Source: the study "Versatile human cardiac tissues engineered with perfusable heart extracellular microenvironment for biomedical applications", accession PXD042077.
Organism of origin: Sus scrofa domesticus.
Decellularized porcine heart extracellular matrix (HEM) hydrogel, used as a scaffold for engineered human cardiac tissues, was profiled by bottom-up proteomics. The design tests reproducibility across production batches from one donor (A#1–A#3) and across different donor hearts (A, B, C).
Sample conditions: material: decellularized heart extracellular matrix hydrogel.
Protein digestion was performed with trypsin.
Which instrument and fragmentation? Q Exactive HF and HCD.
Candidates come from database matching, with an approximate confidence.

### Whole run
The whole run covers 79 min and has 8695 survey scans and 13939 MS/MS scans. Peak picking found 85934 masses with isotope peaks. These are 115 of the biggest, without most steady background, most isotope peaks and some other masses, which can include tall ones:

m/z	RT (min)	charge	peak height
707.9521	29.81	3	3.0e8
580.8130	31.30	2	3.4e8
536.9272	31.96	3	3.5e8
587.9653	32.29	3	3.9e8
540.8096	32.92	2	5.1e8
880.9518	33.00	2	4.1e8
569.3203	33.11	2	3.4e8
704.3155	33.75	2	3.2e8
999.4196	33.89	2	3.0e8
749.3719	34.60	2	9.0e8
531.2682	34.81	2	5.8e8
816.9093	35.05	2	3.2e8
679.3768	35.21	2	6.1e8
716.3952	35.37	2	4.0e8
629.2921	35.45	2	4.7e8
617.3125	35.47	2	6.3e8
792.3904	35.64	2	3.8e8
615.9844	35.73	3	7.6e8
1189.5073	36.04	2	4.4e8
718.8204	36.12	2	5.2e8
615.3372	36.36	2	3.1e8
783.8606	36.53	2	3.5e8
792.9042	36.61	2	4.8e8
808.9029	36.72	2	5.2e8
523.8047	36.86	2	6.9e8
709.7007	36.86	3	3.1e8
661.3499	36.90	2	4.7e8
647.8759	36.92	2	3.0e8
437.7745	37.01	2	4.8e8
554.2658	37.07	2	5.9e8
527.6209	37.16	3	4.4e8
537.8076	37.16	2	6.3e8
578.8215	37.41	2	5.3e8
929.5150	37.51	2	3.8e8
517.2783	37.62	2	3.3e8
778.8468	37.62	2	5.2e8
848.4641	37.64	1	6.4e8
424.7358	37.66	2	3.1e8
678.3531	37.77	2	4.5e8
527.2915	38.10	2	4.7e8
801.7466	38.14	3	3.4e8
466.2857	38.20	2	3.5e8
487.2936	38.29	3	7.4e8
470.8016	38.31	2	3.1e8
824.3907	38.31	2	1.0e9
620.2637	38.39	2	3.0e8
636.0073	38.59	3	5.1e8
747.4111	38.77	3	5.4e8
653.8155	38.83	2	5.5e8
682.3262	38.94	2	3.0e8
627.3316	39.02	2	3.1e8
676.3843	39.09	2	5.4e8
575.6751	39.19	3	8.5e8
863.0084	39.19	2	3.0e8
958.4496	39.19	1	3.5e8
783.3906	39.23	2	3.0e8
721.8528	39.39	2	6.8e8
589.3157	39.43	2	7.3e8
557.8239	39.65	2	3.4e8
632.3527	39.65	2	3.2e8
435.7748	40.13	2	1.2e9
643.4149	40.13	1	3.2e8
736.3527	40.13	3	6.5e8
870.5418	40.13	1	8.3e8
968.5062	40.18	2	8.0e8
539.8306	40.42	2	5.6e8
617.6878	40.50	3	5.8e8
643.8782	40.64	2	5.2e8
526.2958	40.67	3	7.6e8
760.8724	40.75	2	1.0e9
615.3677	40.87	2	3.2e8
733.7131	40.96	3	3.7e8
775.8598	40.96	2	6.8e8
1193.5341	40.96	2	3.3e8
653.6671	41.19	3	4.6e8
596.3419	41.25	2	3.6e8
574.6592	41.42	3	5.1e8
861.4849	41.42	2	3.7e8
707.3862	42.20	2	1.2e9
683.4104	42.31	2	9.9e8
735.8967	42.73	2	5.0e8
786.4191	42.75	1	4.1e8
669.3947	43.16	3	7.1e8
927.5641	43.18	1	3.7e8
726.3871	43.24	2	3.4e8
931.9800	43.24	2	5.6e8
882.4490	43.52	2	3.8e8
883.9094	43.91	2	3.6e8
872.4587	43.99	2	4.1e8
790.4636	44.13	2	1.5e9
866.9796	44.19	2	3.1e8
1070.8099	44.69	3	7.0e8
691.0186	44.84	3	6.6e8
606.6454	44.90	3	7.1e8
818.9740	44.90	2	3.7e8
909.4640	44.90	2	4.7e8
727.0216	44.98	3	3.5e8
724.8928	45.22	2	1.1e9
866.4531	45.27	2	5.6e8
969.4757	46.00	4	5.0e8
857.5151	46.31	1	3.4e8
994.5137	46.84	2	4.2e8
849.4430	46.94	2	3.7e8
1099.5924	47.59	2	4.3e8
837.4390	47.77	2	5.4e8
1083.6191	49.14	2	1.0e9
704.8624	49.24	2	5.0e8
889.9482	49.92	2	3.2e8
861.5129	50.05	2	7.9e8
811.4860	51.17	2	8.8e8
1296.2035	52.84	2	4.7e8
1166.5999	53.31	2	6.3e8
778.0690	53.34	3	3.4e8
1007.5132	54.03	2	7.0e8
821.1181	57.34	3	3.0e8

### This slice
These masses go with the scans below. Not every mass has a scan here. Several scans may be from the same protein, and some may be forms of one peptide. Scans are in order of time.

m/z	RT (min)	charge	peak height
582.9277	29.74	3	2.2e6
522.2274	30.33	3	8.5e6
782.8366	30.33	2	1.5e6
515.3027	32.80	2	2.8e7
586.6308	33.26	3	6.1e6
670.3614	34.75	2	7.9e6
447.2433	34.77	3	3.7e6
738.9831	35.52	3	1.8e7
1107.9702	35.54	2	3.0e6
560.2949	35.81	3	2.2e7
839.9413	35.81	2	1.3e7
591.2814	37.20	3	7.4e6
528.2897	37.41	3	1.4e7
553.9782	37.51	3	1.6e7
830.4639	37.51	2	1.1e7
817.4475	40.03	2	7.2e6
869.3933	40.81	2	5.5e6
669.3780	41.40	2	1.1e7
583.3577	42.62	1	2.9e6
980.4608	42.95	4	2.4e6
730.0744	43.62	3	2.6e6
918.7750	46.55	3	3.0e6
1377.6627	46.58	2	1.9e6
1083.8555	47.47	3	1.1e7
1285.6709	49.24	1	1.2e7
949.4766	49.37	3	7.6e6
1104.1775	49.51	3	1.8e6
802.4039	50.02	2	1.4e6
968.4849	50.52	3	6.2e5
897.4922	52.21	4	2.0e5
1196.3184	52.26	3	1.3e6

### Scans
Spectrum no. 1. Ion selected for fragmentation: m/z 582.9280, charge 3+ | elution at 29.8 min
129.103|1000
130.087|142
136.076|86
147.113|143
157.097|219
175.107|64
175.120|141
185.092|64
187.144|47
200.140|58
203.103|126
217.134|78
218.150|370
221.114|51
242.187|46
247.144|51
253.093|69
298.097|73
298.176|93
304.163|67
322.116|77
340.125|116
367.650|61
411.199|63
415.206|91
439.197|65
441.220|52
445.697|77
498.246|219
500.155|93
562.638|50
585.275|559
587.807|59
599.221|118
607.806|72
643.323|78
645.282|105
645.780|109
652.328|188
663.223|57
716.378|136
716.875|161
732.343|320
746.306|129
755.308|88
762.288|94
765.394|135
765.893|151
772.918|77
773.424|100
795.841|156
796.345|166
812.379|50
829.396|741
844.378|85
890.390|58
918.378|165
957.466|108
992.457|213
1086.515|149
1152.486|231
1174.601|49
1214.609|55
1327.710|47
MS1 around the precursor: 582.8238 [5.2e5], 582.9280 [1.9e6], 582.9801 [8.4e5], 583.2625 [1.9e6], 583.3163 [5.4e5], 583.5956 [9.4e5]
Marked peaks:
a2: 129.103
y7: 829.396
y5: 585.275
y6: 732.343
y9: 1152.486
y4: 498.246
b2: 157.097
y8: 992.457
y13++ isotope: 796.345
b8: 918.378
y13++: 795.841
y1: 175.120
y12++: 746.306
int(SDH): 340.125
y10++ isotope: 645.780
y10++: 645.282
int(SDHC[Carbamidomethyl]): 500.155
y7++: 415.206
b7: 755.308
imm Y: 136.076
int(SDH-H2O): 322.116
int(HC[Carbamidomethyl]): 298.097
int(DH): 253.093
y2: 304.163
int(VSDH): 439.197
y3: 441.220
y3++: 221.114
y7-NH3: 812.379
Leading candidate: GVVSDHC[Carbamidomethyl]YPFSGHER
Probability correct: 0.99

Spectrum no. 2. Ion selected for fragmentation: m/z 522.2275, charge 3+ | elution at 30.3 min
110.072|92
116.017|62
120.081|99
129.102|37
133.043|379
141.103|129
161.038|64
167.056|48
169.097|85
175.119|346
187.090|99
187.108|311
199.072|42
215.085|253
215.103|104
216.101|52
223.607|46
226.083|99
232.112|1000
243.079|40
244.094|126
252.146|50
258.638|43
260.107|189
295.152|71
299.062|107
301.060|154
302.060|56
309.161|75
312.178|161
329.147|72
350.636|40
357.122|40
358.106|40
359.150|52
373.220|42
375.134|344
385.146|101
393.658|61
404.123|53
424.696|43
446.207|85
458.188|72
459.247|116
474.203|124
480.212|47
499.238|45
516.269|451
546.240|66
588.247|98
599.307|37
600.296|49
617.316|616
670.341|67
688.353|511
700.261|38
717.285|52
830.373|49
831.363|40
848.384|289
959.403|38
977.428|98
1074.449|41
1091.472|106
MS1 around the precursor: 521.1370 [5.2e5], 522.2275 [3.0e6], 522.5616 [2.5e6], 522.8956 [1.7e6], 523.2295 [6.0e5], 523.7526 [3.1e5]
Marked peaks:
a2: 232.112
y5: 617.316
y6: 688.353
y4: 516.269
a1: 133.043
y1: 175.119
b3: 375.134
int(VD-CO): 187.108
y7: 848.384
b2: 260.107
y2: 312.178
int(NE): 244.094
b4: 474.203
y3: 459.247
y9: 1091.472
int(VD): 215.103
imm F: 120.081
int(NE-H2O): 226.083
y8: 977.428
b5: 588.247
imm H: 110.072
a4: 446.207
y5++: 309.161
int(DVN): 329.147
int(DVNE): 458.188
y2-NH3: 295.152
y6-H2O: 670.341
y9++: 546.240
int(NEC[Carbamidomethyl]): 404.123
b6: 717.285
y5-NH3: 600.296
y7-H2O: 830.373
y8-H2O++: 480.212
y4-NH3: 499.238
y7++: 424.696
y4++: 258.638
y9-NH3: 1074.449
y7-NH3: 831.363
b3-H2O: 357.122
b6-NH3: 700.261
y5-H2O: 599.307
Leading candidate: C[Carbamidomethyl]VDVNEC[Carbamidomethyl]ATGFHR
Probability correct: 0.99

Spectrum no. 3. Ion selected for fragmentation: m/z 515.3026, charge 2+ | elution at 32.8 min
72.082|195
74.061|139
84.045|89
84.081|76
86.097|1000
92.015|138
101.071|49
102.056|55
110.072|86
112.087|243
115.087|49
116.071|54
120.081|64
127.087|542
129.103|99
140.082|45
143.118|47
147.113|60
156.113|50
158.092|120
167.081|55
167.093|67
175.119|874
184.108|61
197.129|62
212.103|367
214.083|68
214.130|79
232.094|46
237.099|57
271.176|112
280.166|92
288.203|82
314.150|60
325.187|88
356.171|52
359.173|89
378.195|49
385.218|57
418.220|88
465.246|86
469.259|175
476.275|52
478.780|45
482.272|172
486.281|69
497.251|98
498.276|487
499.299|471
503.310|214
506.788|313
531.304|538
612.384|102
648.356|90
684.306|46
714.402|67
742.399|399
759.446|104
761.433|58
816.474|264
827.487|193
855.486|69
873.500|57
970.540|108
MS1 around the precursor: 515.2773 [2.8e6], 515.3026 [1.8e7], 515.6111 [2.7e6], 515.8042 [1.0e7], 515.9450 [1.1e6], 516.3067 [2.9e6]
Marked peaks:
imm L/I: 86.097
y1: 175.119
b4: 531.304
y4: 499.299
b6: 742.399
int(PN): 212.103
prec-NH3++: 506.788
imm R-NH3: 112.087
a4: 503.310
a7: 827.487
y4-NH3: 482.272
y1-NH3: 158.092
y2-NH3: 271.176
y5: 612.384
int(IPN): 325.187
b3: 418.220
y2: 288.203
b7: 855.486
a6: 714.402
imm F: 120.081
int(PN-CO): 184.108
y3-NH3: 385.218
Leading candidate: FNRIPNIR
Probability correct: 0.55
Also possible: FNRINPIR, 0.20
The peaks leave doubt about the order of one residue pair.

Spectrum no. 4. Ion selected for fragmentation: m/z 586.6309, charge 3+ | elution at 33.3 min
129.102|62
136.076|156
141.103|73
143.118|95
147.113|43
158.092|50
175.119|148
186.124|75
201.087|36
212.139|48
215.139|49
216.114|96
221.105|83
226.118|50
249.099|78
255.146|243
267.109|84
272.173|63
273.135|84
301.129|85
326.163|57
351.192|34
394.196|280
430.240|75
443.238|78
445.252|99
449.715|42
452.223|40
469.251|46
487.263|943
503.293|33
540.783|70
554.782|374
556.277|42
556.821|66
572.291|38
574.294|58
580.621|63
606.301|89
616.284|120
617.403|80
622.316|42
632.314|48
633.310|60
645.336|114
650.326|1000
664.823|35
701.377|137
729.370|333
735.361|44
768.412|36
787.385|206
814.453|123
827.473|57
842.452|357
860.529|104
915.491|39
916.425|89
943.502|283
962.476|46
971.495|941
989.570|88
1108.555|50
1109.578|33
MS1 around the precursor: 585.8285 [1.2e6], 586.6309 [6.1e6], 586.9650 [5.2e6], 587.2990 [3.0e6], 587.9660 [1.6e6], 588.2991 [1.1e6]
Marked peaks:
y6: 650.326
y5: 487.263
b7: 971.495
b8++: 554.782
b6: 842.452
b5: 729.370
a7: 943.502
y7++: 394.196
y2-NH3: 255.146
y7: 787.385
imm Y: 136.076
y1: 175.119
a5: 701.377
a6: 814.453
b4: 616.284
a1: 216.114
y8: 916.425
int(HY): 301.129
int(EH): 267.109
int(HY-CO): 273.135
int(EH-H2O): 249.099
y4: 430.240
y2: 272.173
prec-H2O+++: 580.621
b8: 1108.555
y1-NH3: 158.092
y6-H2O: 632.314
y5-H2O: 469.251
y8-H2O++: 449.715
b10++: 664.823
Leading candidate: [Carbamidomethyl]-WRESLLEHYGGTPR
Probability correct: 0.65
Also possible: WRE[Carbamidomethyl]SLLEHYGGTPR, 0.05
The peaks do not settle the modification site.

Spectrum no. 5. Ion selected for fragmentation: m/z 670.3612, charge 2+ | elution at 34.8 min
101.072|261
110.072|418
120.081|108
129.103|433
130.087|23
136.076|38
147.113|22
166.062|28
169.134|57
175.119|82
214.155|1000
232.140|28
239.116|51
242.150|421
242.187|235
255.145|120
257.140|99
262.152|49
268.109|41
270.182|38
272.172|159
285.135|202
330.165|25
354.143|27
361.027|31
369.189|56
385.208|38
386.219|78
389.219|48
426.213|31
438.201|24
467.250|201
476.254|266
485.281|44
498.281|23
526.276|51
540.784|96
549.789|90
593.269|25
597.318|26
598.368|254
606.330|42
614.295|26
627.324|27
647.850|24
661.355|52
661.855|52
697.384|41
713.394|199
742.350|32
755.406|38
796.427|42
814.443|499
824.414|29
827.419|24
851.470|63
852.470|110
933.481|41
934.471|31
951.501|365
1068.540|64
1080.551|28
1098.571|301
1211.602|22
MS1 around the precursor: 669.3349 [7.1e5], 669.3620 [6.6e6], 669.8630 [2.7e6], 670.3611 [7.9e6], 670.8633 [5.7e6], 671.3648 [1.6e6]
Marked peaks:
a2: 214.155
y7: 814.443
b2: 242.150
imm H: 110.072
y8: 951.501
y9: 1098.571
y8++: 476.254
a1: 101.072
y5: 598.368
int(FH): 285.135
y8-H2O++: 467.250
y6: 713.394
y2: 272.172
y2-NH3: 255.145
imm F: 120.081
int(FH-CO): 257.140
y9-H2O++: 540.784
y9++: 549.789
y1: 175.119
y3: 386.219
b9: 1068.540
y3-NH3: 369.189
prec-H2O++ isotope: 661.855
prec-H2O++: 661.355
b4: 526.276
int(HT): 239.116
b3: 389.219
y4: 485.281
y7-H2O: 796.427
y10++: 606.330
b6: 742.350
y8-NH3: 934.471
y9-H2O: 1080.551
int(HTD): 354.143
b5: 627.324
int(TDL): 330.165
a4: 498.281
Leading candidate: [Carbamidomethyl]-ALFHTDLVNPR
Probability correct: 0.90

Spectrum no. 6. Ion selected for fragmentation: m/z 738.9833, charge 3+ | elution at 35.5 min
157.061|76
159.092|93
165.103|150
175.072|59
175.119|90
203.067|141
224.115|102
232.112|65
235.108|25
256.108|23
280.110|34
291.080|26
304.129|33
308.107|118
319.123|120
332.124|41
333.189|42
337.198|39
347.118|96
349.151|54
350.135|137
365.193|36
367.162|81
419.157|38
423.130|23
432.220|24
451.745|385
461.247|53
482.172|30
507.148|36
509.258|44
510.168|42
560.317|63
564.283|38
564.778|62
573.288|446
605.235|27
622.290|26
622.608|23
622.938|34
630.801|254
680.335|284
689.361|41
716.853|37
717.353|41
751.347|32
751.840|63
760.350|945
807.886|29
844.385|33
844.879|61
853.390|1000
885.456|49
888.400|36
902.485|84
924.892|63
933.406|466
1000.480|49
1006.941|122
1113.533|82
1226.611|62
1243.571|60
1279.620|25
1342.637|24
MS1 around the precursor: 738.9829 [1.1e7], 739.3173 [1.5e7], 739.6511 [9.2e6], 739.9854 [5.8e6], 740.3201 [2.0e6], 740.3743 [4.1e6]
Marked peaks:
y14++: 853.390
y13++: 760.350
y15++: 933.406
y10++: 573.288
y8++: 451.745
y12++: 680.335
y11++: 630.801
b2: 203.067
b3: 350.135
y16++: 1006.941
int(C[Carbamidomethyl]W-CO): 319.123
int(FC[Carbamidomethyl]): 308.107
int(C[Carbamidomethyl]W): 347.118
imm W: 159.092
y1: 175.119
y8: 902.485
y5: 560.317
y13-NH3++: 751.840
y15-NH3++: 924.892
y10-NH3++: 564.778
y14-NH3++: 844.879
y11-NH3: 1243.571
a2: 175.072
y4: 461.247
y8-NH3: 885.456
y9-NH3: 1000.480
y9++: 509.258
y3: 333.189
b4: 510.168
b3-H2O: 332.124
y6: 689.361
y10-H2O++: 564.283
int(C[Carbamidomethyl]WC[Carbamidomethyl]): 507.148
int(FC[Carbamidomethyl]-CO): 280.110
y15+++ isotope: 622.938
y14-H2O++: 844.385
y13-H2O++: 751.347
a4: 482.172
y11-NH3++: 622.290
y12-NH3: 1342.637
y15+++: 622.608
Leading candidate: SDFC[Carbamidomethyl]WC[Carbamidomethyl]VDQDGREVQGTR
Probability correct: 0.99

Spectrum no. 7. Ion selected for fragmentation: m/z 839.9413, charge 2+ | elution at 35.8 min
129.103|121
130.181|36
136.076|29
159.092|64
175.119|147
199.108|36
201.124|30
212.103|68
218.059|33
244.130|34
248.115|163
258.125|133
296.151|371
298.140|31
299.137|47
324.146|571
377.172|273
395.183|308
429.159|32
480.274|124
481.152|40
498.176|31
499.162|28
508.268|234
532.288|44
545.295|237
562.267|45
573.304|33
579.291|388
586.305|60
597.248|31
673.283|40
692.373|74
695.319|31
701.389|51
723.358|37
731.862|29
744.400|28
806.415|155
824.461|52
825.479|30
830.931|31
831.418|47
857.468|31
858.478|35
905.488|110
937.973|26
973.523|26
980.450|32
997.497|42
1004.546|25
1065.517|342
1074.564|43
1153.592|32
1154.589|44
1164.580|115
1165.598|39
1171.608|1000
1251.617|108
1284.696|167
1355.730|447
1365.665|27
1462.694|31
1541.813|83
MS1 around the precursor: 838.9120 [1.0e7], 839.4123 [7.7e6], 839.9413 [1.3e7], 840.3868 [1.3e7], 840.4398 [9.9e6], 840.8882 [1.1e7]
Marked peaks:
y10: 1171.608
b2: 324.146
y12: 1355.730
a2: 296.151
b3: 395.183
b3-H2O: 377.172
b4: 508.268
y11: 1284.696
y1: 175.119
int(WA): 258.125
a4: 480.274
y13: 1541.813
imm W: 159.092
y10++: 586.305
prec-NH3++: 831.418
y10-NH3: 1154.589
y9: 1074.564
int(PT): 199.108
y10-H2O: 1153.592
prec-H2O++: 830.931
y6: 744.400
Leading candidate: HWAIPTTQQLNVDR
Probability correct: 0.99

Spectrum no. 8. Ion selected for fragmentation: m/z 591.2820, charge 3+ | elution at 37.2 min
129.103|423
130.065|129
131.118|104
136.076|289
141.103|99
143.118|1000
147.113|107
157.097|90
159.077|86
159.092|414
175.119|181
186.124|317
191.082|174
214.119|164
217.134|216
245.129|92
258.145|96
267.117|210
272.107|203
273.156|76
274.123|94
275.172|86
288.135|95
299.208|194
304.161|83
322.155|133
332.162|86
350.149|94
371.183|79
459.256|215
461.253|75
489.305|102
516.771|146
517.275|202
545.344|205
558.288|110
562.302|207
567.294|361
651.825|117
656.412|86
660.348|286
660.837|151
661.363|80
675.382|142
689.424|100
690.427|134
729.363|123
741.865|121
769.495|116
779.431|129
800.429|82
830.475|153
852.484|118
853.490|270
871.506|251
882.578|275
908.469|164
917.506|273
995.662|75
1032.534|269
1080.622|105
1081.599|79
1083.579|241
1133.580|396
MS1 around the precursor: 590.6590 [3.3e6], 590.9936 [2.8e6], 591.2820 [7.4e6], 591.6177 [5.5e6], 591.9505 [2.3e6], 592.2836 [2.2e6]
Marked peaks:
imm W: 159.092
y10: 1133.580
y10++: 567.294
imm Y: 136.076
y8: 917.506
y9: 1032.534
y8++: 459.256
y4: 545.344
b3-H2O: 272.107
y1: 175.119
y7: 830.475
y9++: 516.771
y12++: 741.865
y11-NH3++: 651.825
y10-H2O++: 558.288
int(SGL): 258.145
b2: 159.077
y2: 304.161
Leading candidate: GTMYWTDSGLDKIER
Probability correct: 0.99
Probably co-isolated: VGGIYTVLQTK, charge 2, m/z 589.84; its peaks: y1 147.113, b2 157.097, b3 214.119, y4 489.305, y6 689.424, y7 852.484

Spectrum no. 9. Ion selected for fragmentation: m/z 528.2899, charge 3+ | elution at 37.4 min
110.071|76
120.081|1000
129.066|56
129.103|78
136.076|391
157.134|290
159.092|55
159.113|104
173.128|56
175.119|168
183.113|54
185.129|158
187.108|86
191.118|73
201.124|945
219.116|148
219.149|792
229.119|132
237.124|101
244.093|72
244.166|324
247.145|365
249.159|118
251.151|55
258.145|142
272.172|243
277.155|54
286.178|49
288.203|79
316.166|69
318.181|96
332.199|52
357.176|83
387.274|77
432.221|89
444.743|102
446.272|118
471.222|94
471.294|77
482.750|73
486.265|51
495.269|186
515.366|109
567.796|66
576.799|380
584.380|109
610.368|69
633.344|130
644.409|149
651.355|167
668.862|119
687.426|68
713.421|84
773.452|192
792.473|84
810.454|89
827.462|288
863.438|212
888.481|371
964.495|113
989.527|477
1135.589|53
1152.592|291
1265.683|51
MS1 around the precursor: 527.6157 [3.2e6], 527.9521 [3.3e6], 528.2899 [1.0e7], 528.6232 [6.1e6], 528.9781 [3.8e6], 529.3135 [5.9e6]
Marked peaks:
imm F: 120.081
a2: 219.149
y8: 989.527
imm Y: 136.076
y9++: 576.799
y7: 888.481
b2: 247.145
y9: 1152.592
int(AL-CO): 157.134
y6: 773.452
y8++: 495.269
y1: 175.119
int(AL): 185.129
y5: 644.409
int(EK): 258.145
y10++: 633.344
y11++: 668.862
int(LY-CO): 249.159
y4: 515.366
y7++: 444.743
b3: 318.181
y2: 288.203
y3: 387.274
y9-H2O++: 567.796
int(LY): 277.155
int(FAL): 332.199
y8-H2O++: 486.265
y10: 1265.683
Leading candidate: VFALYTDEEKVLR
Probability correct: 0.99

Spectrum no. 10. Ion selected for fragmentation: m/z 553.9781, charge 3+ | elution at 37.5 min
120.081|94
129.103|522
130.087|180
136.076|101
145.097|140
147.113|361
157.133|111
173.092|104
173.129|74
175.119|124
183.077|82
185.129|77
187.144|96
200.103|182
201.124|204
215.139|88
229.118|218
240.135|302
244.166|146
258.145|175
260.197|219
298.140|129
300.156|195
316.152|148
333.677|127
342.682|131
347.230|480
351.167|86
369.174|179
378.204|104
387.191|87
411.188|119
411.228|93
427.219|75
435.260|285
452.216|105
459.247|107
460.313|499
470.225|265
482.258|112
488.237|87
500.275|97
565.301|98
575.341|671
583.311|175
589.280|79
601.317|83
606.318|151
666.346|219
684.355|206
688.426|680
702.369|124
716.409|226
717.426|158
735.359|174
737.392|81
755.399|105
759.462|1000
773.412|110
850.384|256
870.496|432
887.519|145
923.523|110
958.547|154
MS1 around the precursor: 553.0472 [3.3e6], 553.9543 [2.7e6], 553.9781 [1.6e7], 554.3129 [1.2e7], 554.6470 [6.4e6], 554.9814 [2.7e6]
Marked peaks:
y7: 759.462
y6: 688.426
y5: 575.341
y1-H2O: 129.103
y4: 460.313
y3: 347.230
y8-NH3: 870.496
y1: 147.113
b2-H2O: 240.135
y8-H2O++: 435.260
b4-H2O: 470.225
y2: 260.197
int(LD): 229.118
b6-H2O: 684.355
int(LS): 201.124
int(ALD): 300.156
int(AQ): 200.103
y1-NH3: 130.087
b3-H2O: 369.174
b2: 258.145
b5-H2O: 583.311
int(DLS): 316.152
y8: 887.519
int(TA-CO): 145.097
b6-H2O++: 342.682
int(DLS-H2O): 298.140
b6: 702.369
int(AL-CO): 157.133
b7: 773.412
b7-H2O: 755.399
int(TA): 173.092
b7-H2O++: 378.204
int(TL-CO): 187.144
int(TL): 215.139
b4: 488.237
b3: 387.191
b5: 601.317
int(AL): 185.129
int(LS-CO): 173.129
Leading candidate: EKETLTAQALDLSLK
Probability correct: 0.99
Probably co-isolated: GSLDEFFHR, charge 2, m/z 554.27; its peaks: y1 175.119, y3 459.247, y4 606.318, y5 735.359, y6 850.384

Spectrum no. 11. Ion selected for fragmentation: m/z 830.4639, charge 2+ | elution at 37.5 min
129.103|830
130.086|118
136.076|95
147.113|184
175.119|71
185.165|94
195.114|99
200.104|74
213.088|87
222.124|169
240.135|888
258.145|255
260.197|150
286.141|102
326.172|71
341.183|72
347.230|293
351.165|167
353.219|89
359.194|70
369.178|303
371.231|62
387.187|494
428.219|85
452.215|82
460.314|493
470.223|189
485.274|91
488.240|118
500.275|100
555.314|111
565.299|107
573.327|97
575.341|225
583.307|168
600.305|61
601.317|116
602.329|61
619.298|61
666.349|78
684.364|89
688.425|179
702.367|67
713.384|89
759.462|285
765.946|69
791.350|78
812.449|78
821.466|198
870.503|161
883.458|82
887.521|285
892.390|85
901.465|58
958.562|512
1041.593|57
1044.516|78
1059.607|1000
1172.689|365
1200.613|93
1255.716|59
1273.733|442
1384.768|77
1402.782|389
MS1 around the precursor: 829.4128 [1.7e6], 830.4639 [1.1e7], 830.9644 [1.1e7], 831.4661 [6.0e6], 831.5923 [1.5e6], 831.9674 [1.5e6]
Same neutral mass as scan 10, at another charge and at about the same time. Shared peaks include that scan's y1, y2, y3, y4, y5, y6, y7 and y8.
Marked peaks:
y10: 1059.607
b2-H2O: 240.135
y1-H2O: 129.103
y9: 958.562
b3: 387.187
y4: 460.314
y12: 1273.733
y13: 1402.782
y11: 1172.689
b3-H2O: 369.178
y3: 347.230
y8: 887.521
y7: 759.462
b2: 258.145
y5: 575.341
b4-H2O: 470.223
y1: 147.113
y6: 688.425
b5-H2O: 583.307
y8-NH3: 870.503
y2: 260.197
b4: 488.240
y1-NH3: 130.086
b5: 601.317
a5: 573.327
b11: 1200.613
b6-H2O: 684.364
b8-H2O: 883.458
y13-H2O: 1384.768
int(AQ): 200.104
a3: 359.194
y14++: 765.946
b6: 702.367
y7-H2O++: 371.231
b8: 901.465
y10-H2O: 1041.593
Leading candidate: EKETLTAQALDLSLK
Probability correct: 0.99

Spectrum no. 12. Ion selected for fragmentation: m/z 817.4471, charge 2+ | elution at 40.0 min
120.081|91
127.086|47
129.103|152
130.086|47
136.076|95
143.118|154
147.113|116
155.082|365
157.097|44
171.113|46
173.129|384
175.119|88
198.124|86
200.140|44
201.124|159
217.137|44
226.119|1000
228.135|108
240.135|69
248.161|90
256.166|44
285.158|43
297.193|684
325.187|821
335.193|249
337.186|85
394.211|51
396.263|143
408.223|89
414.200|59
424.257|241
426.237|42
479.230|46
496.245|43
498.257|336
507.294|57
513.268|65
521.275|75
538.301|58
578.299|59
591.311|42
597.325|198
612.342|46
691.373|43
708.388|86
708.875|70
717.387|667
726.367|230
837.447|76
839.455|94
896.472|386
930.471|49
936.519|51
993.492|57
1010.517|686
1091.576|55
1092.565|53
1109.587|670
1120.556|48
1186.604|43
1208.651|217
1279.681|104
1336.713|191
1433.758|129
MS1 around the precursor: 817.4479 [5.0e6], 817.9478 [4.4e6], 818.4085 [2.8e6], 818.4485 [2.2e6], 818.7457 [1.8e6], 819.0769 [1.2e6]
Marked peaks:
int(PGA): 226.119
int(PGAV): 325.187
y9: 1010.517
y10: 1109.587
y14++: 717.387
y8: 896.472
a2: 173.129
int(PG): 155.082
y4: 498.257
y3: 335.193
int(PGAVV): 424.257
y6: 726.367
y11: 1208.651
y5: 597.325
y13: 1336.713
b2: 201.124
int(AV-CO): 143.118
y1-H2O: 129.103
y14: 1433.758
y1: 147.113
int(GAV): 228.135
y12: 1279.681
imm Y: 136.076
y7: 839.455
y2: 248.161
b5-H2O: 408.223
y14-H2O++: 708.388
b4-H2O: 337.186
y14-NH3++: 708.875
int(NGIE): 414.200
int(PGAVVN): 538.301
y9-NH3: 993.492
b6-H2O: 507.294
y10-H2O: 1091.576
y10-NH3: 1092.565
y1-NH3: 130.086
int(PG-CO): 127.086
int(AV): 171.113
int(NGI): 285.158
b5: 426.237
Leading candidate: SLPGAVVNGIEVYSTK
Probability correct: 0.99

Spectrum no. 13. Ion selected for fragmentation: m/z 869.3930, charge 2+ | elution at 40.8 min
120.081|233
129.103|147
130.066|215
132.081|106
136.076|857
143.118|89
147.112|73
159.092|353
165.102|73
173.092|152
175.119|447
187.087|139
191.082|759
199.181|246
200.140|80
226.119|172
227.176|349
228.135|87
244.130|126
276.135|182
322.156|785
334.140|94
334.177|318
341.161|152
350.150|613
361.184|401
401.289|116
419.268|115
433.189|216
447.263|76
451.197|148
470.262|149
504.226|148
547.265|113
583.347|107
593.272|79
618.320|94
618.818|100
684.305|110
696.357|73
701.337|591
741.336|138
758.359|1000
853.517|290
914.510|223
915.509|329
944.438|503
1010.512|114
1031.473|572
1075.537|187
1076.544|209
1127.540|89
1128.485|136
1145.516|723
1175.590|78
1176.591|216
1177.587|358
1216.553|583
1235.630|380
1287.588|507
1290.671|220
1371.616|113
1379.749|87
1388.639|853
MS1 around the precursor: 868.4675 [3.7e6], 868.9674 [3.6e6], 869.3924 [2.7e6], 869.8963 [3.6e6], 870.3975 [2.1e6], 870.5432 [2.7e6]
Marked peaks:
y7: 758.359
imm Y: 136.076
y13: 1388.639
a2: 322.156
y10: 1145.516
b2: 350.150
y6: 701.337
y11: 1216.553
y9: 1031.473
y12: 1287.588
y8: 944.438
y1: 175.119
y3: 361.184
imm W: 159.092
b3-H2O: 433.189
int(TAA-H2O): 226.119
int(WGP): 341.161
int(TA): 173.092
b3: 451.197
b4-H2O: 504.226
y7-NH3: 741.336
y10-NH3: 1128.485
int(TAA): 244.130
y13-NH3: 1371.616
y4: 547.265
y6-NH3: 684.305
b5: 593.272
Leading candidate: YWTAANSWGPGWGER
Probability correct: 0.99
Probably co-isolated: LGYILTC[Carbamidomethyl]PSNLGTGLR, charge 2, m/z 867.96; its peaks: b3 334.177, b4 447.263, y9 914.510, y11 1175.590

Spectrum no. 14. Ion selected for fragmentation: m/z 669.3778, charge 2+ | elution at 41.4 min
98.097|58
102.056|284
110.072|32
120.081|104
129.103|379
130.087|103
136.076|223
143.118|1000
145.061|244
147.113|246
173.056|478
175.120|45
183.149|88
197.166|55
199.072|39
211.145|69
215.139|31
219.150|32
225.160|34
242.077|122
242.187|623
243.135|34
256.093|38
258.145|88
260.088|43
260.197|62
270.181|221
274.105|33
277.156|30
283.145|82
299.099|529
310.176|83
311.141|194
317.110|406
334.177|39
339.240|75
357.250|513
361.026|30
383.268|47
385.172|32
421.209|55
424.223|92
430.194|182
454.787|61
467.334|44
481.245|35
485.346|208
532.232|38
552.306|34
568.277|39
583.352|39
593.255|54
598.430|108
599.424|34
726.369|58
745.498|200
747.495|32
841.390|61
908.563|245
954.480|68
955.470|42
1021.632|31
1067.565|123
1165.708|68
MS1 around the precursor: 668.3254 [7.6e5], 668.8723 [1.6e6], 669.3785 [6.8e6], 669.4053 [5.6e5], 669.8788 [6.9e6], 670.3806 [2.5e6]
Marked peaks: nothing assigned
Leading candidate: unassigned

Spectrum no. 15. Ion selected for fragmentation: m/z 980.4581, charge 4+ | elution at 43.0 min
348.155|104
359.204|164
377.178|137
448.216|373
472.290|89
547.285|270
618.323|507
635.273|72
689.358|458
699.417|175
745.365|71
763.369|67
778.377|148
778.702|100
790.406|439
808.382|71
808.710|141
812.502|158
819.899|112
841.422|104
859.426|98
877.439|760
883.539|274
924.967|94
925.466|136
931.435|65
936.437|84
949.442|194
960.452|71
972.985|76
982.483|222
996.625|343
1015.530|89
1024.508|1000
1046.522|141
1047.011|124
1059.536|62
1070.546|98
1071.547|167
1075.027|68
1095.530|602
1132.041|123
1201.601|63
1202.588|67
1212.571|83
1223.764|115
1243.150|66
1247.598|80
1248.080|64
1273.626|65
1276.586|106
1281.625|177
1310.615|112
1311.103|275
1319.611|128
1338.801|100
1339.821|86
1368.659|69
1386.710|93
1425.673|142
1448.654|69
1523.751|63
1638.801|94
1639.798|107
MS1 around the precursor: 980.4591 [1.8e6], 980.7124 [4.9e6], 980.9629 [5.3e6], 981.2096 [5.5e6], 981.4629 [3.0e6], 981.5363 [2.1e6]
Marked peaks:
y10: 1024.508
y9: 877.439
y11: 1095.530
y6: 618.323
y7: 689.358
y8: 790.406
y4: 448.216
b24-NH3++: 1311.103
y5: 547.285
b17++: 982.483
b8: 949.442
y12: 1281.625
y14: 1425.673
b18++: 1046.522
b21+++ isotope: 808.710
y3: 377.178
b16++ isotope: 925.466
b24++: 1319.611
b20++: 1132.041
b14++: 819.899
b24-H2O++: 1310.615
b14 isotope: 1639.798
b3: 348.155
y9-H2O: 859.426
b16++: 924.967
b14: 1638.801
b12: 1386.710
b6: 635.273
b21+++: 808.382
b7-H2O: 745.365
y13: 1368.659
b19++: 1075.027
b7: 763.369
b8-H2O: 931.435
b11: 1273.626
b13: 1523.751
Leading candidate: AFEASEKWPNLIHDPLDQGNC[Carbamidomethyl]AGSWAFSTAAVASDR
Probability correct: 0.99

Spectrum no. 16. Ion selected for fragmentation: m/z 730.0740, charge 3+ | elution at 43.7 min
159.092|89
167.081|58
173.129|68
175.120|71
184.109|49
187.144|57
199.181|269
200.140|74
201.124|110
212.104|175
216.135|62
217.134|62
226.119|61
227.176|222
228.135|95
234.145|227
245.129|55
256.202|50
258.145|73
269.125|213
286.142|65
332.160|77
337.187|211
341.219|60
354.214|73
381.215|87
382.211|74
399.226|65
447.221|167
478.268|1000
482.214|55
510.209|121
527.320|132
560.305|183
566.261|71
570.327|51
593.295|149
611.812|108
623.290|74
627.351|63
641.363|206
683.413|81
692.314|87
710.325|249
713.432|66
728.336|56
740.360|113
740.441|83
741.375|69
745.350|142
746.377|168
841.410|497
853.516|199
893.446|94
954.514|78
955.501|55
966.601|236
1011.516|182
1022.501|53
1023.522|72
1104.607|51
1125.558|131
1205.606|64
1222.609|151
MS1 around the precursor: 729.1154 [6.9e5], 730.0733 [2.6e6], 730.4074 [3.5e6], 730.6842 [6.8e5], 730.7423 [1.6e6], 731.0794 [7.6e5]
Marked peaks:
y4: 478.268
y7: 841.410
a2: 199.181
b9: 966.601
y2: 234.145
b2: 227.176
int(PNG): 269.125
b8: 853.516
y9: 1011.516
int(PN): 212.104
y11: 1222.609
y5: 593.295
y10: 1125.558
y6: 740.360
y11++: 611.812
y3: 381.215
b6: 683.413
int(PFS): 332.160
int(GLPN): 382.211
int(DIG): 286.142
int(DIGL): 399.226
int(PF-CO): 217.134
y2-H2O: 216.135
int(PF): 245.129
int(PN-CO): 184.109
Leading candidate: ILVNKDIGLPNGLTFDPFSK
Probability correct: 0.99

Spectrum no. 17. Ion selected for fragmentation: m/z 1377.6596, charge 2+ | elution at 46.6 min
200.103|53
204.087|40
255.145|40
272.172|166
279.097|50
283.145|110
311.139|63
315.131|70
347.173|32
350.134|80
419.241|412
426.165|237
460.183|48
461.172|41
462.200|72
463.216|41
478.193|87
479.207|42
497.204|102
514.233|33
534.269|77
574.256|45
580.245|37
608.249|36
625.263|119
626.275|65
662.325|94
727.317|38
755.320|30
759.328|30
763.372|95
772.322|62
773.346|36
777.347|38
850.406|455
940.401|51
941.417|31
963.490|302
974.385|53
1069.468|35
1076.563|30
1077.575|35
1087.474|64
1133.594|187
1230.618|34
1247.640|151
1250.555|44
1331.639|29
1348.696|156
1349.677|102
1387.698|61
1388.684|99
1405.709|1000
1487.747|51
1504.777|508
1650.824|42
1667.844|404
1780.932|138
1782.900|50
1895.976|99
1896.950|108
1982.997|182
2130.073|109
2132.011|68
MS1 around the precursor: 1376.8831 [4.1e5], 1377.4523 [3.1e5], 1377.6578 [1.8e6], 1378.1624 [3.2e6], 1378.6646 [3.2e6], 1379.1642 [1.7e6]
Marked peaks:
y13: 1405.709
y14: 1504.777
y7: 850.406
y3: 419.241
y15: 1667.844
y8: 963.490
b3: 426.165
y10: 1133.594
y18: 1982.997
y2: 272.172
y12: 1348.696
y11: 1247.640
y16: 1780.932
b5: 625.263
a2: 283.145
y19: 2130.073
b4: 497.204
y13-NH3: 1388.684
y6: 763.372
y5: 662.325
int(YDAQ): 478.193
int(YDA): 350.134
y4: 534.269
int(DAQF): 462.200
int(DAQ): 315.131
b9: 1087.474
b2: 311.139
b6: 772.322
y13-H2O: 1387.698
b8: 974.385
int(AQ): 200.103
y14-NH3: 1487.747
int(YD): 279.097
y15-NH3: 1650.824
y2-NH3: 255.145
y9 isotope: 1077.575
b9-H2O: 1069.468
y11-NH3: 1230.618
int(AQF): 347.173
y9: 1076.563
Leading candidate: FYDAQFSDLYVGTNGIISTQDFPR
Probability correct: 0.99

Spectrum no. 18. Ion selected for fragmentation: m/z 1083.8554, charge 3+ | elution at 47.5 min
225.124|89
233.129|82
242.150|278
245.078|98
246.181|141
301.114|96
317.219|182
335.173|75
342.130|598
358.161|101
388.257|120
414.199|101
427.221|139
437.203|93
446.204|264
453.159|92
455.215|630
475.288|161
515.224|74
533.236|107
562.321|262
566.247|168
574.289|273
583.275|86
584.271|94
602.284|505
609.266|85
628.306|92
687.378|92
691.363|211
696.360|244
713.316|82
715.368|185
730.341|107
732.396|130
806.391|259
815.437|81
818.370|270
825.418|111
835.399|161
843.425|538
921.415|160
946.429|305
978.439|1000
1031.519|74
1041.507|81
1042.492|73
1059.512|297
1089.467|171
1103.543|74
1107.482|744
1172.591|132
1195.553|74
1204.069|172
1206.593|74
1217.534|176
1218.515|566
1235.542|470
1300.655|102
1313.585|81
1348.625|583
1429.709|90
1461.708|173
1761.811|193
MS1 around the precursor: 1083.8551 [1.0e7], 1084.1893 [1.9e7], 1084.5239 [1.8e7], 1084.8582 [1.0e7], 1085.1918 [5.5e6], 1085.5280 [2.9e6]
Marked peaks:
y10: 978.439
y11: 1107.482
int(PDEL): 455.215
int(PDE): 342.130
y13: 1348.625
y12-NH3: 1218.515
b7: 843.425
int(PDELF): 602.284
y12: 1235.542
b2: 242.150
int(PYGQ): 446.204
y6: 562.321
y8: 806.391
b6: 696.360
y7: 691.363
y17: 1761.811
y3: 317.219
y12-H2O: 1217.534
y14: 1461.708
y23++: 1204.069
y11-H2O: 1089.467
b5-NH3: 566.247
y5: 475.288
y9: 921.415
y2: 246.181
y4: 388.257
b7-H2O: 825.418
int(PYGQS): 533.236
int(DEL): 358.161
int(LGDQ): 414.199
int(DE): 245.078
int(GDQ): 301.114
b4-NH3: 437.203
b2-NH3: 225.124
b5: 583.275
y12-H2O++: 609.266
b9: 1103.543
y23-NH3++: 1195.553
Leading candidate: LQPDELFPYGQSLGDQLLQEGDDESSAAVK
Probability correct: 0.99

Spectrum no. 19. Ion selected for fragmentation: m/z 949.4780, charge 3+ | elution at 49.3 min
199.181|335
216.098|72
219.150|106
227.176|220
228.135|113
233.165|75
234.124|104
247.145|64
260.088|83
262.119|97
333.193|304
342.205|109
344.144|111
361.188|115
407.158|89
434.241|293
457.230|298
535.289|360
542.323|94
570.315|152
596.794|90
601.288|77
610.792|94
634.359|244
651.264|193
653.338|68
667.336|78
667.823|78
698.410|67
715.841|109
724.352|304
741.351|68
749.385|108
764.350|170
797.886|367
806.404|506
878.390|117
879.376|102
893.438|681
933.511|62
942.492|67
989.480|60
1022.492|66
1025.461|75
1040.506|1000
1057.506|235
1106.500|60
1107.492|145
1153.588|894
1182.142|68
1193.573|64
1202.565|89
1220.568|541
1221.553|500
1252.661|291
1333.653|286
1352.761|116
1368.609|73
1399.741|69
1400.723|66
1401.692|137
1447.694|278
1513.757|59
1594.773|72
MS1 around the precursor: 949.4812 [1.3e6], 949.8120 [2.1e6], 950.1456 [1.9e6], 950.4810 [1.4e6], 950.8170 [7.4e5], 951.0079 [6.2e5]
Marked peaks:
y9: 1040.506
y10: 1153.588
y8: 893.438
b10: 1220.568
y7: 806.404
b13++: 797.886
y4: 535.289
a2: 199.181
y2: 333.193
b12++: 724.352
b4: 457.230
y3: 434.241
y11: 1252.661
b11: 1333.653
b12: 1447.694
y5: 634.359
b9: 1057.506
b2: 227.176
b5: 570.315
int(NFV): 361.188
int(LN): 228.135
int(LDD): 344.144
b12-NH3++: 715.841
b3: 342.205
y6: 749.385
int(FV-CO): 219.150
int(NF-CO): 234.124
int(NF): 262.119
b10++: 610.792
a5: 542.323
b10-H2O: 1202.565
int(FSGD): 407.158
int(SGD): 260.088
b11++: 667.336
b13: 1594.773
b6: 698.410
y9-H2O: 1022.492
int(FV): 247.145
Leading candidate: ILDDIKEDDYLNFVLFSGDVTTWK
Probability correct: 0.99

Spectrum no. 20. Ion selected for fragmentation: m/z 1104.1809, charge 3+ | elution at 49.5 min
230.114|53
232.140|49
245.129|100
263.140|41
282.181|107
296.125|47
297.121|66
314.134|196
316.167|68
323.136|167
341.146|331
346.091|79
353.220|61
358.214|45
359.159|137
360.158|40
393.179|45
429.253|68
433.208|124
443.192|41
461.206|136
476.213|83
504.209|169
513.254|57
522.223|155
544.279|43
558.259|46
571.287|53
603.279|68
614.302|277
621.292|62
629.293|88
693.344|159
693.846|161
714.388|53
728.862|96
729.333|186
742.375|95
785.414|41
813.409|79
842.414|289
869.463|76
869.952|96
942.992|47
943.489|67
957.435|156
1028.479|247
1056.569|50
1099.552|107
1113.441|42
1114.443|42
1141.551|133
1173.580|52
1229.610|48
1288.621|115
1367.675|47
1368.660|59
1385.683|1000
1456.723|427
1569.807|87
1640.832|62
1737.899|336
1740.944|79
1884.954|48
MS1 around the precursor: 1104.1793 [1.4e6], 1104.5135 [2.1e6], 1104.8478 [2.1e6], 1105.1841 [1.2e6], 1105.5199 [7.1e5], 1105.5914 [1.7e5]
Marked peaks:
y12: 1385.683
y13: 1456.723
y16: 1737.899
b3-H2O: 341.146
y7: 842.414
y5: 614.302
y9: 1028.479
int(PTD): 314.134
y6: 729.333
b4-H2O: 504.209
y12++ isotope: 693.846
y12++: 693.344
y8: 957.435
b4: 522.223
b3: 359.159
int(DFPT): 461.206
y10: 1141.551
y11: 1288.621
y20++: 1099.552
int(PAI): 282.181
int(FP): 245.129
y13++: 728.862
int(PTDFPA): 629.293
y14: 1569.807
int(DDD): 346.091
y16++: 869.463
int(FPA): 316.167
b5-H2O: 603.279
int(FPAI): 429.253
y17++ isotope: 943.489
b5: 621.292
y15: 1640.832
int(PAIA): 353.220
y12-NH3: 1368.660
y4: 513.254
int(TQ): 230.114
y10++: 571.287
y2: 232.140
y17: 1884.954
int(PTD-H2O): 296.125
y17++: 942.992
y12-H2O: 1367.675
int(PTDFP): 558.259
int(PFL): 358.214
int(TQY): 393.179
int(PFLAD): 544.279
b9 isotope: 1114.443
b9: 1113.441
int(YV): 263.140
y14++: 785.414
int(DFP): 360.158
Leading candidate: ETQYVDDDFPTDFPAIAPFLADIDTSH[Carbamidomethyl]GR
Probability correct: 0.70

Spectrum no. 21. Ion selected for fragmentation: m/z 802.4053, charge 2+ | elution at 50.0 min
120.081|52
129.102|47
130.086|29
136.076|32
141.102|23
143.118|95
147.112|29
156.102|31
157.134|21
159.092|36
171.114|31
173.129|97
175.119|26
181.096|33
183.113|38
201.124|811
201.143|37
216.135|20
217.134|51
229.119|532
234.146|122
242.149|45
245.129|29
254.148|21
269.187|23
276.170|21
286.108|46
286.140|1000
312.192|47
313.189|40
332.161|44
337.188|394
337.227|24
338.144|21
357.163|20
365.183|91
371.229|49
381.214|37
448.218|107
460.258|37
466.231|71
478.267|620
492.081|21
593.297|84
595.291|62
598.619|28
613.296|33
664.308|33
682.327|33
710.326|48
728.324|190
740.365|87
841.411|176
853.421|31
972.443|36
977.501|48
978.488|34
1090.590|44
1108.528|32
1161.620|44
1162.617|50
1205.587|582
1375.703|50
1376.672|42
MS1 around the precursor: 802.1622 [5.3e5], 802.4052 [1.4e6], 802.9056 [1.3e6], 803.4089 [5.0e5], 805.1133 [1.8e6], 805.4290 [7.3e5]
Against scan 16, the neutral mass is about 584.40 Da lighter. Shared peaks include that scan's y2, y3, y4, y6 and y7.
Marked peaks:
b3: 286.140
a2: 201.124
y4: 478.267
y11: 1205.587
b2: 229.119
y7: 841.411
y2: 234.146
int(IG-CO): 143.118
int(GLPN[Ammonia-loss]): 365.183
y6: 740.365
b6: 593.297
int(PN[Ammonia-loss]GLT): 466.231
imm F: 120.081
int(PF-CO): 217.134
y13: 1375.703
y1-H2O: 129.102
int(PFS): 332.161
y4-H2O: 460.258
y3: 381.214
int(PN[Ammonia-loss]GLTF): 613.296
y10: 1108.528
int(IG): 171.114
y1-NH3: 130.086
y1: 147.112
int(PF): 245.129
y2-H2O: 216.135
Leading candidate: DIGLPN[Ammonia-loss]GLTFDPFSK
Probability correct: 0.70

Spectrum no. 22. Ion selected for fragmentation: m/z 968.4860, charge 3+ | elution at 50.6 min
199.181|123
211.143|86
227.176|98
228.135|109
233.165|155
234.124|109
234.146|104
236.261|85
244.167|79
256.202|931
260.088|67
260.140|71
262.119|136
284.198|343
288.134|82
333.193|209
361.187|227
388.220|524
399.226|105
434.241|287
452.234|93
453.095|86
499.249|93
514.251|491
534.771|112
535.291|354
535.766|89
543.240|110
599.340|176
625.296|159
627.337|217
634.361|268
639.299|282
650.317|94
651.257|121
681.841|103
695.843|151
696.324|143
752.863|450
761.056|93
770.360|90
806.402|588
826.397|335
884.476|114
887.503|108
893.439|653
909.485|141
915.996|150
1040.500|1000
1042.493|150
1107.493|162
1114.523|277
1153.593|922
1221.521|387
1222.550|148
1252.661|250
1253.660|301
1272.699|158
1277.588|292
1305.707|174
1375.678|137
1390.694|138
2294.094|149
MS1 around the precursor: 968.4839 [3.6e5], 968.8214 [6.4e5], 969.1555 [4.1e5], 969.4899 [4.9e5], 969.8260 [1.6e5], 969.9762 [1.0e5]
Compared with scan 19, this peptide measures about 57.02 Da heavier. Recurring here: scan 19's y3, y4, y5, y7, y8, y9, y10 and y11. Moved by the same mass: scan 19's b2 to 284.198, b3 to 399.226, b4 to 514.251, b5 to 627.337, b9 to 1114.523.
Marked peaks:
y9: 1040.500
a2: 256.202
y10: 1153.593
y8: 893.439
y7: 806.402
b4: 514.251
b12++: 752.863
y4: 535.291
b2: 284.198
b13++: 826.397
y11 isotope: 1253.660
b10: 1277.588
y3: 434.241
b10++: 639.299
b9: 1114.523
y5: 634.361
y11: 1252.661
int(NFV): 361.187
b5: 627.337
y2: 333.193
a5: 599.340
b11++: 695.843
b11: 1390.694
int(NF): 262.119
b7: 884.476
int(NF-CO): 234.124
int(LN): 228.135
b3: 399.226
int(TW): 288.134
int(TW-CO): 260.140
int(SGD): 260.088
Leading candidate: [Carbamidomethyl]-ILDDIKEDDYLNFVLFSGDVTTWK
Probability correct: 0.60

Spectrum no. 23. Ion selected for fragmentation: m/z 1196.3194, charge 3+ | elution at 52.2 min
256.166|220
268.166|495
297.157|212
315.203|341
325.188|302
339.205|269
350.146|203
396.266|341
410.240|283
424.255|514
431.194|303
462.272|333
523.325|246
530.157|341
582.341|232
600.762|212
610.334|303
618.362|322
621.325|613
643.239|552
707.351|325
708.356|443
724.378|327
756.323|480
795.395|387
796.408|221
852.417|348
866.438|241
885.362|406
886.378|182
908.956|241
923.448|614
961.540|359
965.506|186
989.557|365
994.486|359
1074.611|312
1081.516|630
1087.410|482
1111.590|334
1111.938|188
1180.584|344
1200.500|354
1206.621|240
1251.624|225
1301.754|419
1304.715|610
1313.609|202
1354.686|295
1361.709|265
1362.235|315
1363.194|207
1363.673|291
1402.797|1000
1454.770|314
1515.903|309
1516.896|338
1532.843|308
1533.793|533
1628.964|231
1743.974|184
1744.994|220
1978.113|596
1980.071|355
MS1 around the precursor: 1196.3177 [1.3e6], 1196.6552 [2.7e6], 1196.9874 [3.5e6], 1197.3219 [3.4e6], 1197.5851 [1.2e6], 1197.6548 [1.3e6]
Marked peaks:
y14: 1402.797
y25++: 1304.715
y19: 1978.113
int(PGIGV): 424.255
int(PGI): 268.166
y13: 1301.754
y19++: 989.557
y9: 961.540
y3: 315.203
y4: 462.272
y6: 618.362
y27++: 1454.770
y10: 1074.611
int(PAFD): 431.194
int(PGIGVW): 610.334
int(PGIG): 325.188
b5: 410.240
int(APGI): 339.205
b6: 523.325
y16: 1628.964
b3: 256.166
int(AAPG): 297.157
int(PHD): 350.146
Leading candidate: IAAPGIGVWNPAFDVTPHDLITGGIITELGVFAPK
Probability correct: 0.99

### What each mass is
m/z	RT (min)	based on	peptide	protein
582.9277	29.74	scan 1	GVVSDHC[Carbamidomethyl]YPFSGHER	TINAGL1
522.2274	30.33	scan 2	C[Carbamidomethyl]VDVNEC[Carbamidomethyl]ATGFHR	NID2
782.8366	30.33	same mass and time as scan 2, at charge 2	C[Carbamidomethyl]VDVNEC[Carbamidomethyl]ATGFHR	NID2
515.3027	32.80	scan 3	FNRIPNIR (uncertain)	-
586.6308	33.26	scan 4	[Carbamidomethyl]-WRESLLEHYGGTPR (uncertain)	NID2, if the peptide is right
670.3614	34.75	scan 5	[Carbamidomethyl]-ALFHTDLVNPR	NID2
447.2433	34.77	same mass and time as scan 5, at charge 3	[Carbamidomethyl]-ALFHTDLVNPR	NID2
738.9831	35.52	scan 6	SDFC[Carbamidomethyl]WC[Carbamidomethyl]VDQDGREVQGTR	NID2
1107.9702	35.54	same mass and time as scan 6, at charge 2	SDFC[Carbamidomethyl]WC[Carbamidomethyl]VDQDGREVQGTR	NID2
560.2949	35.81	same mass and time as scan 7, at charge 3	HWAIPTTQQLNVDR	NID2
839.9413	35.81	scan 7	HWAIPTTQQLNVDR	NID2
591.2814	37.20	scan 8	GTMYWTDSGLDKIER	NID2
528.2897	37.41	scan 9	VFALYTDEEKVLR	NID2
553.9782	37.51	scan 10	EKETLTAQALDLSLK	ITIH3
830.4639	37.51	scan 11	EKETLTAQALDLSLK	ITIH3
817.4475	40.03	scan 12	SLPGAVVNGIEVYSTK	ITIH3
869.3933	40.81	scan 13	YWTAANSWGPGWGER	TINAGL1
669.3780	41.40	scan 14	unknown	-
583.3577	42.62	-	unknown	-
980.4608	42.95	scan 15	AFEASEKWPNLIHDPLDQGNC[Carbamidomethyl]AGSWAFSTAAVASDR	TINAGL1
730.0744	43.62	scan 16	ILVNKDIGLPNGLTFDPFSK	NID2
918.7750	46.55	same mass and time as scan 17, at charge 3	FYDAQFSDLYVGTNGIISTQDFPR	NID2
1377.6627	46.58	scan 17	FYDAQFSDLYVGTNGIISTQDFPR	NID2
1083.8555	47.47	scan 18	LQPDELFPYGQSLGDQLLQEGDDESSAAVK	NID2
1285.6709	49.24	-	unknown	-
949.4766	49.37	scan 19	ILDDIKEDDYLNFVLFSGDVTTWK	ITIH3
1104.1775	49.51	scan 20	ETQYVDDDFPTDFPAIAPFLADIDTSH[Carbamidomethyl]GR (uncertain)	NID2, if the peptide is right
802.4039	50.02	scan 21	DIGLPN[Ammonia-loss]GLTFDPFSK (uncertain)	NID2, if the peptide is right
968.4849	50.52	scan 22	[Carbamidomethyl]-ILDDIKEDDYLNFVLFSGDVTTWK (uncertain)	ITIH3, if the peptide is right
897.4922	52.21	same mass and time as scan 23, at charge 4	IAAPGIGVWNPAFDVTPHDLITGGIITELGVFAPK	MRI1
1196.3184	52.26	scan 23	IAAPGIGVWNPAFDVTPHDLITGGIITELGVFAPK	MRI1

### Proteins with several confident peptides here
- Scans 1, 13 and 15: 3 peptides of Tubulointerstitial nephritis antigen like 1 (TINAGL1, A0A8D0UVX6). These scans cover residues 239-274, 319-333 and 453-467 of its 500 residues.
- Scans 2, 5, 6, 7, 8, 9, 16, 17 and 18: 9 peptides of Nidogen-2 (NID2, A0A8D0Y467). These scans cover residues 29-58, 65-88, 732-758, 816-828, 1074-1091, 1214-1228, 1238-1248 and 1283-1302 of its 1391 residues. Scans 4, 20 and 21 may belong here too.
- Scans 10, 11, 12 and 19: 3 peptides of Inter-alpha-trypsin inhibitor heavy chain H3 (ITIH3, A0A8D1VC03). These scans cover residues 34-49, 310-333 and 577-591 of its 908 residues. Scan 22 may belong here too.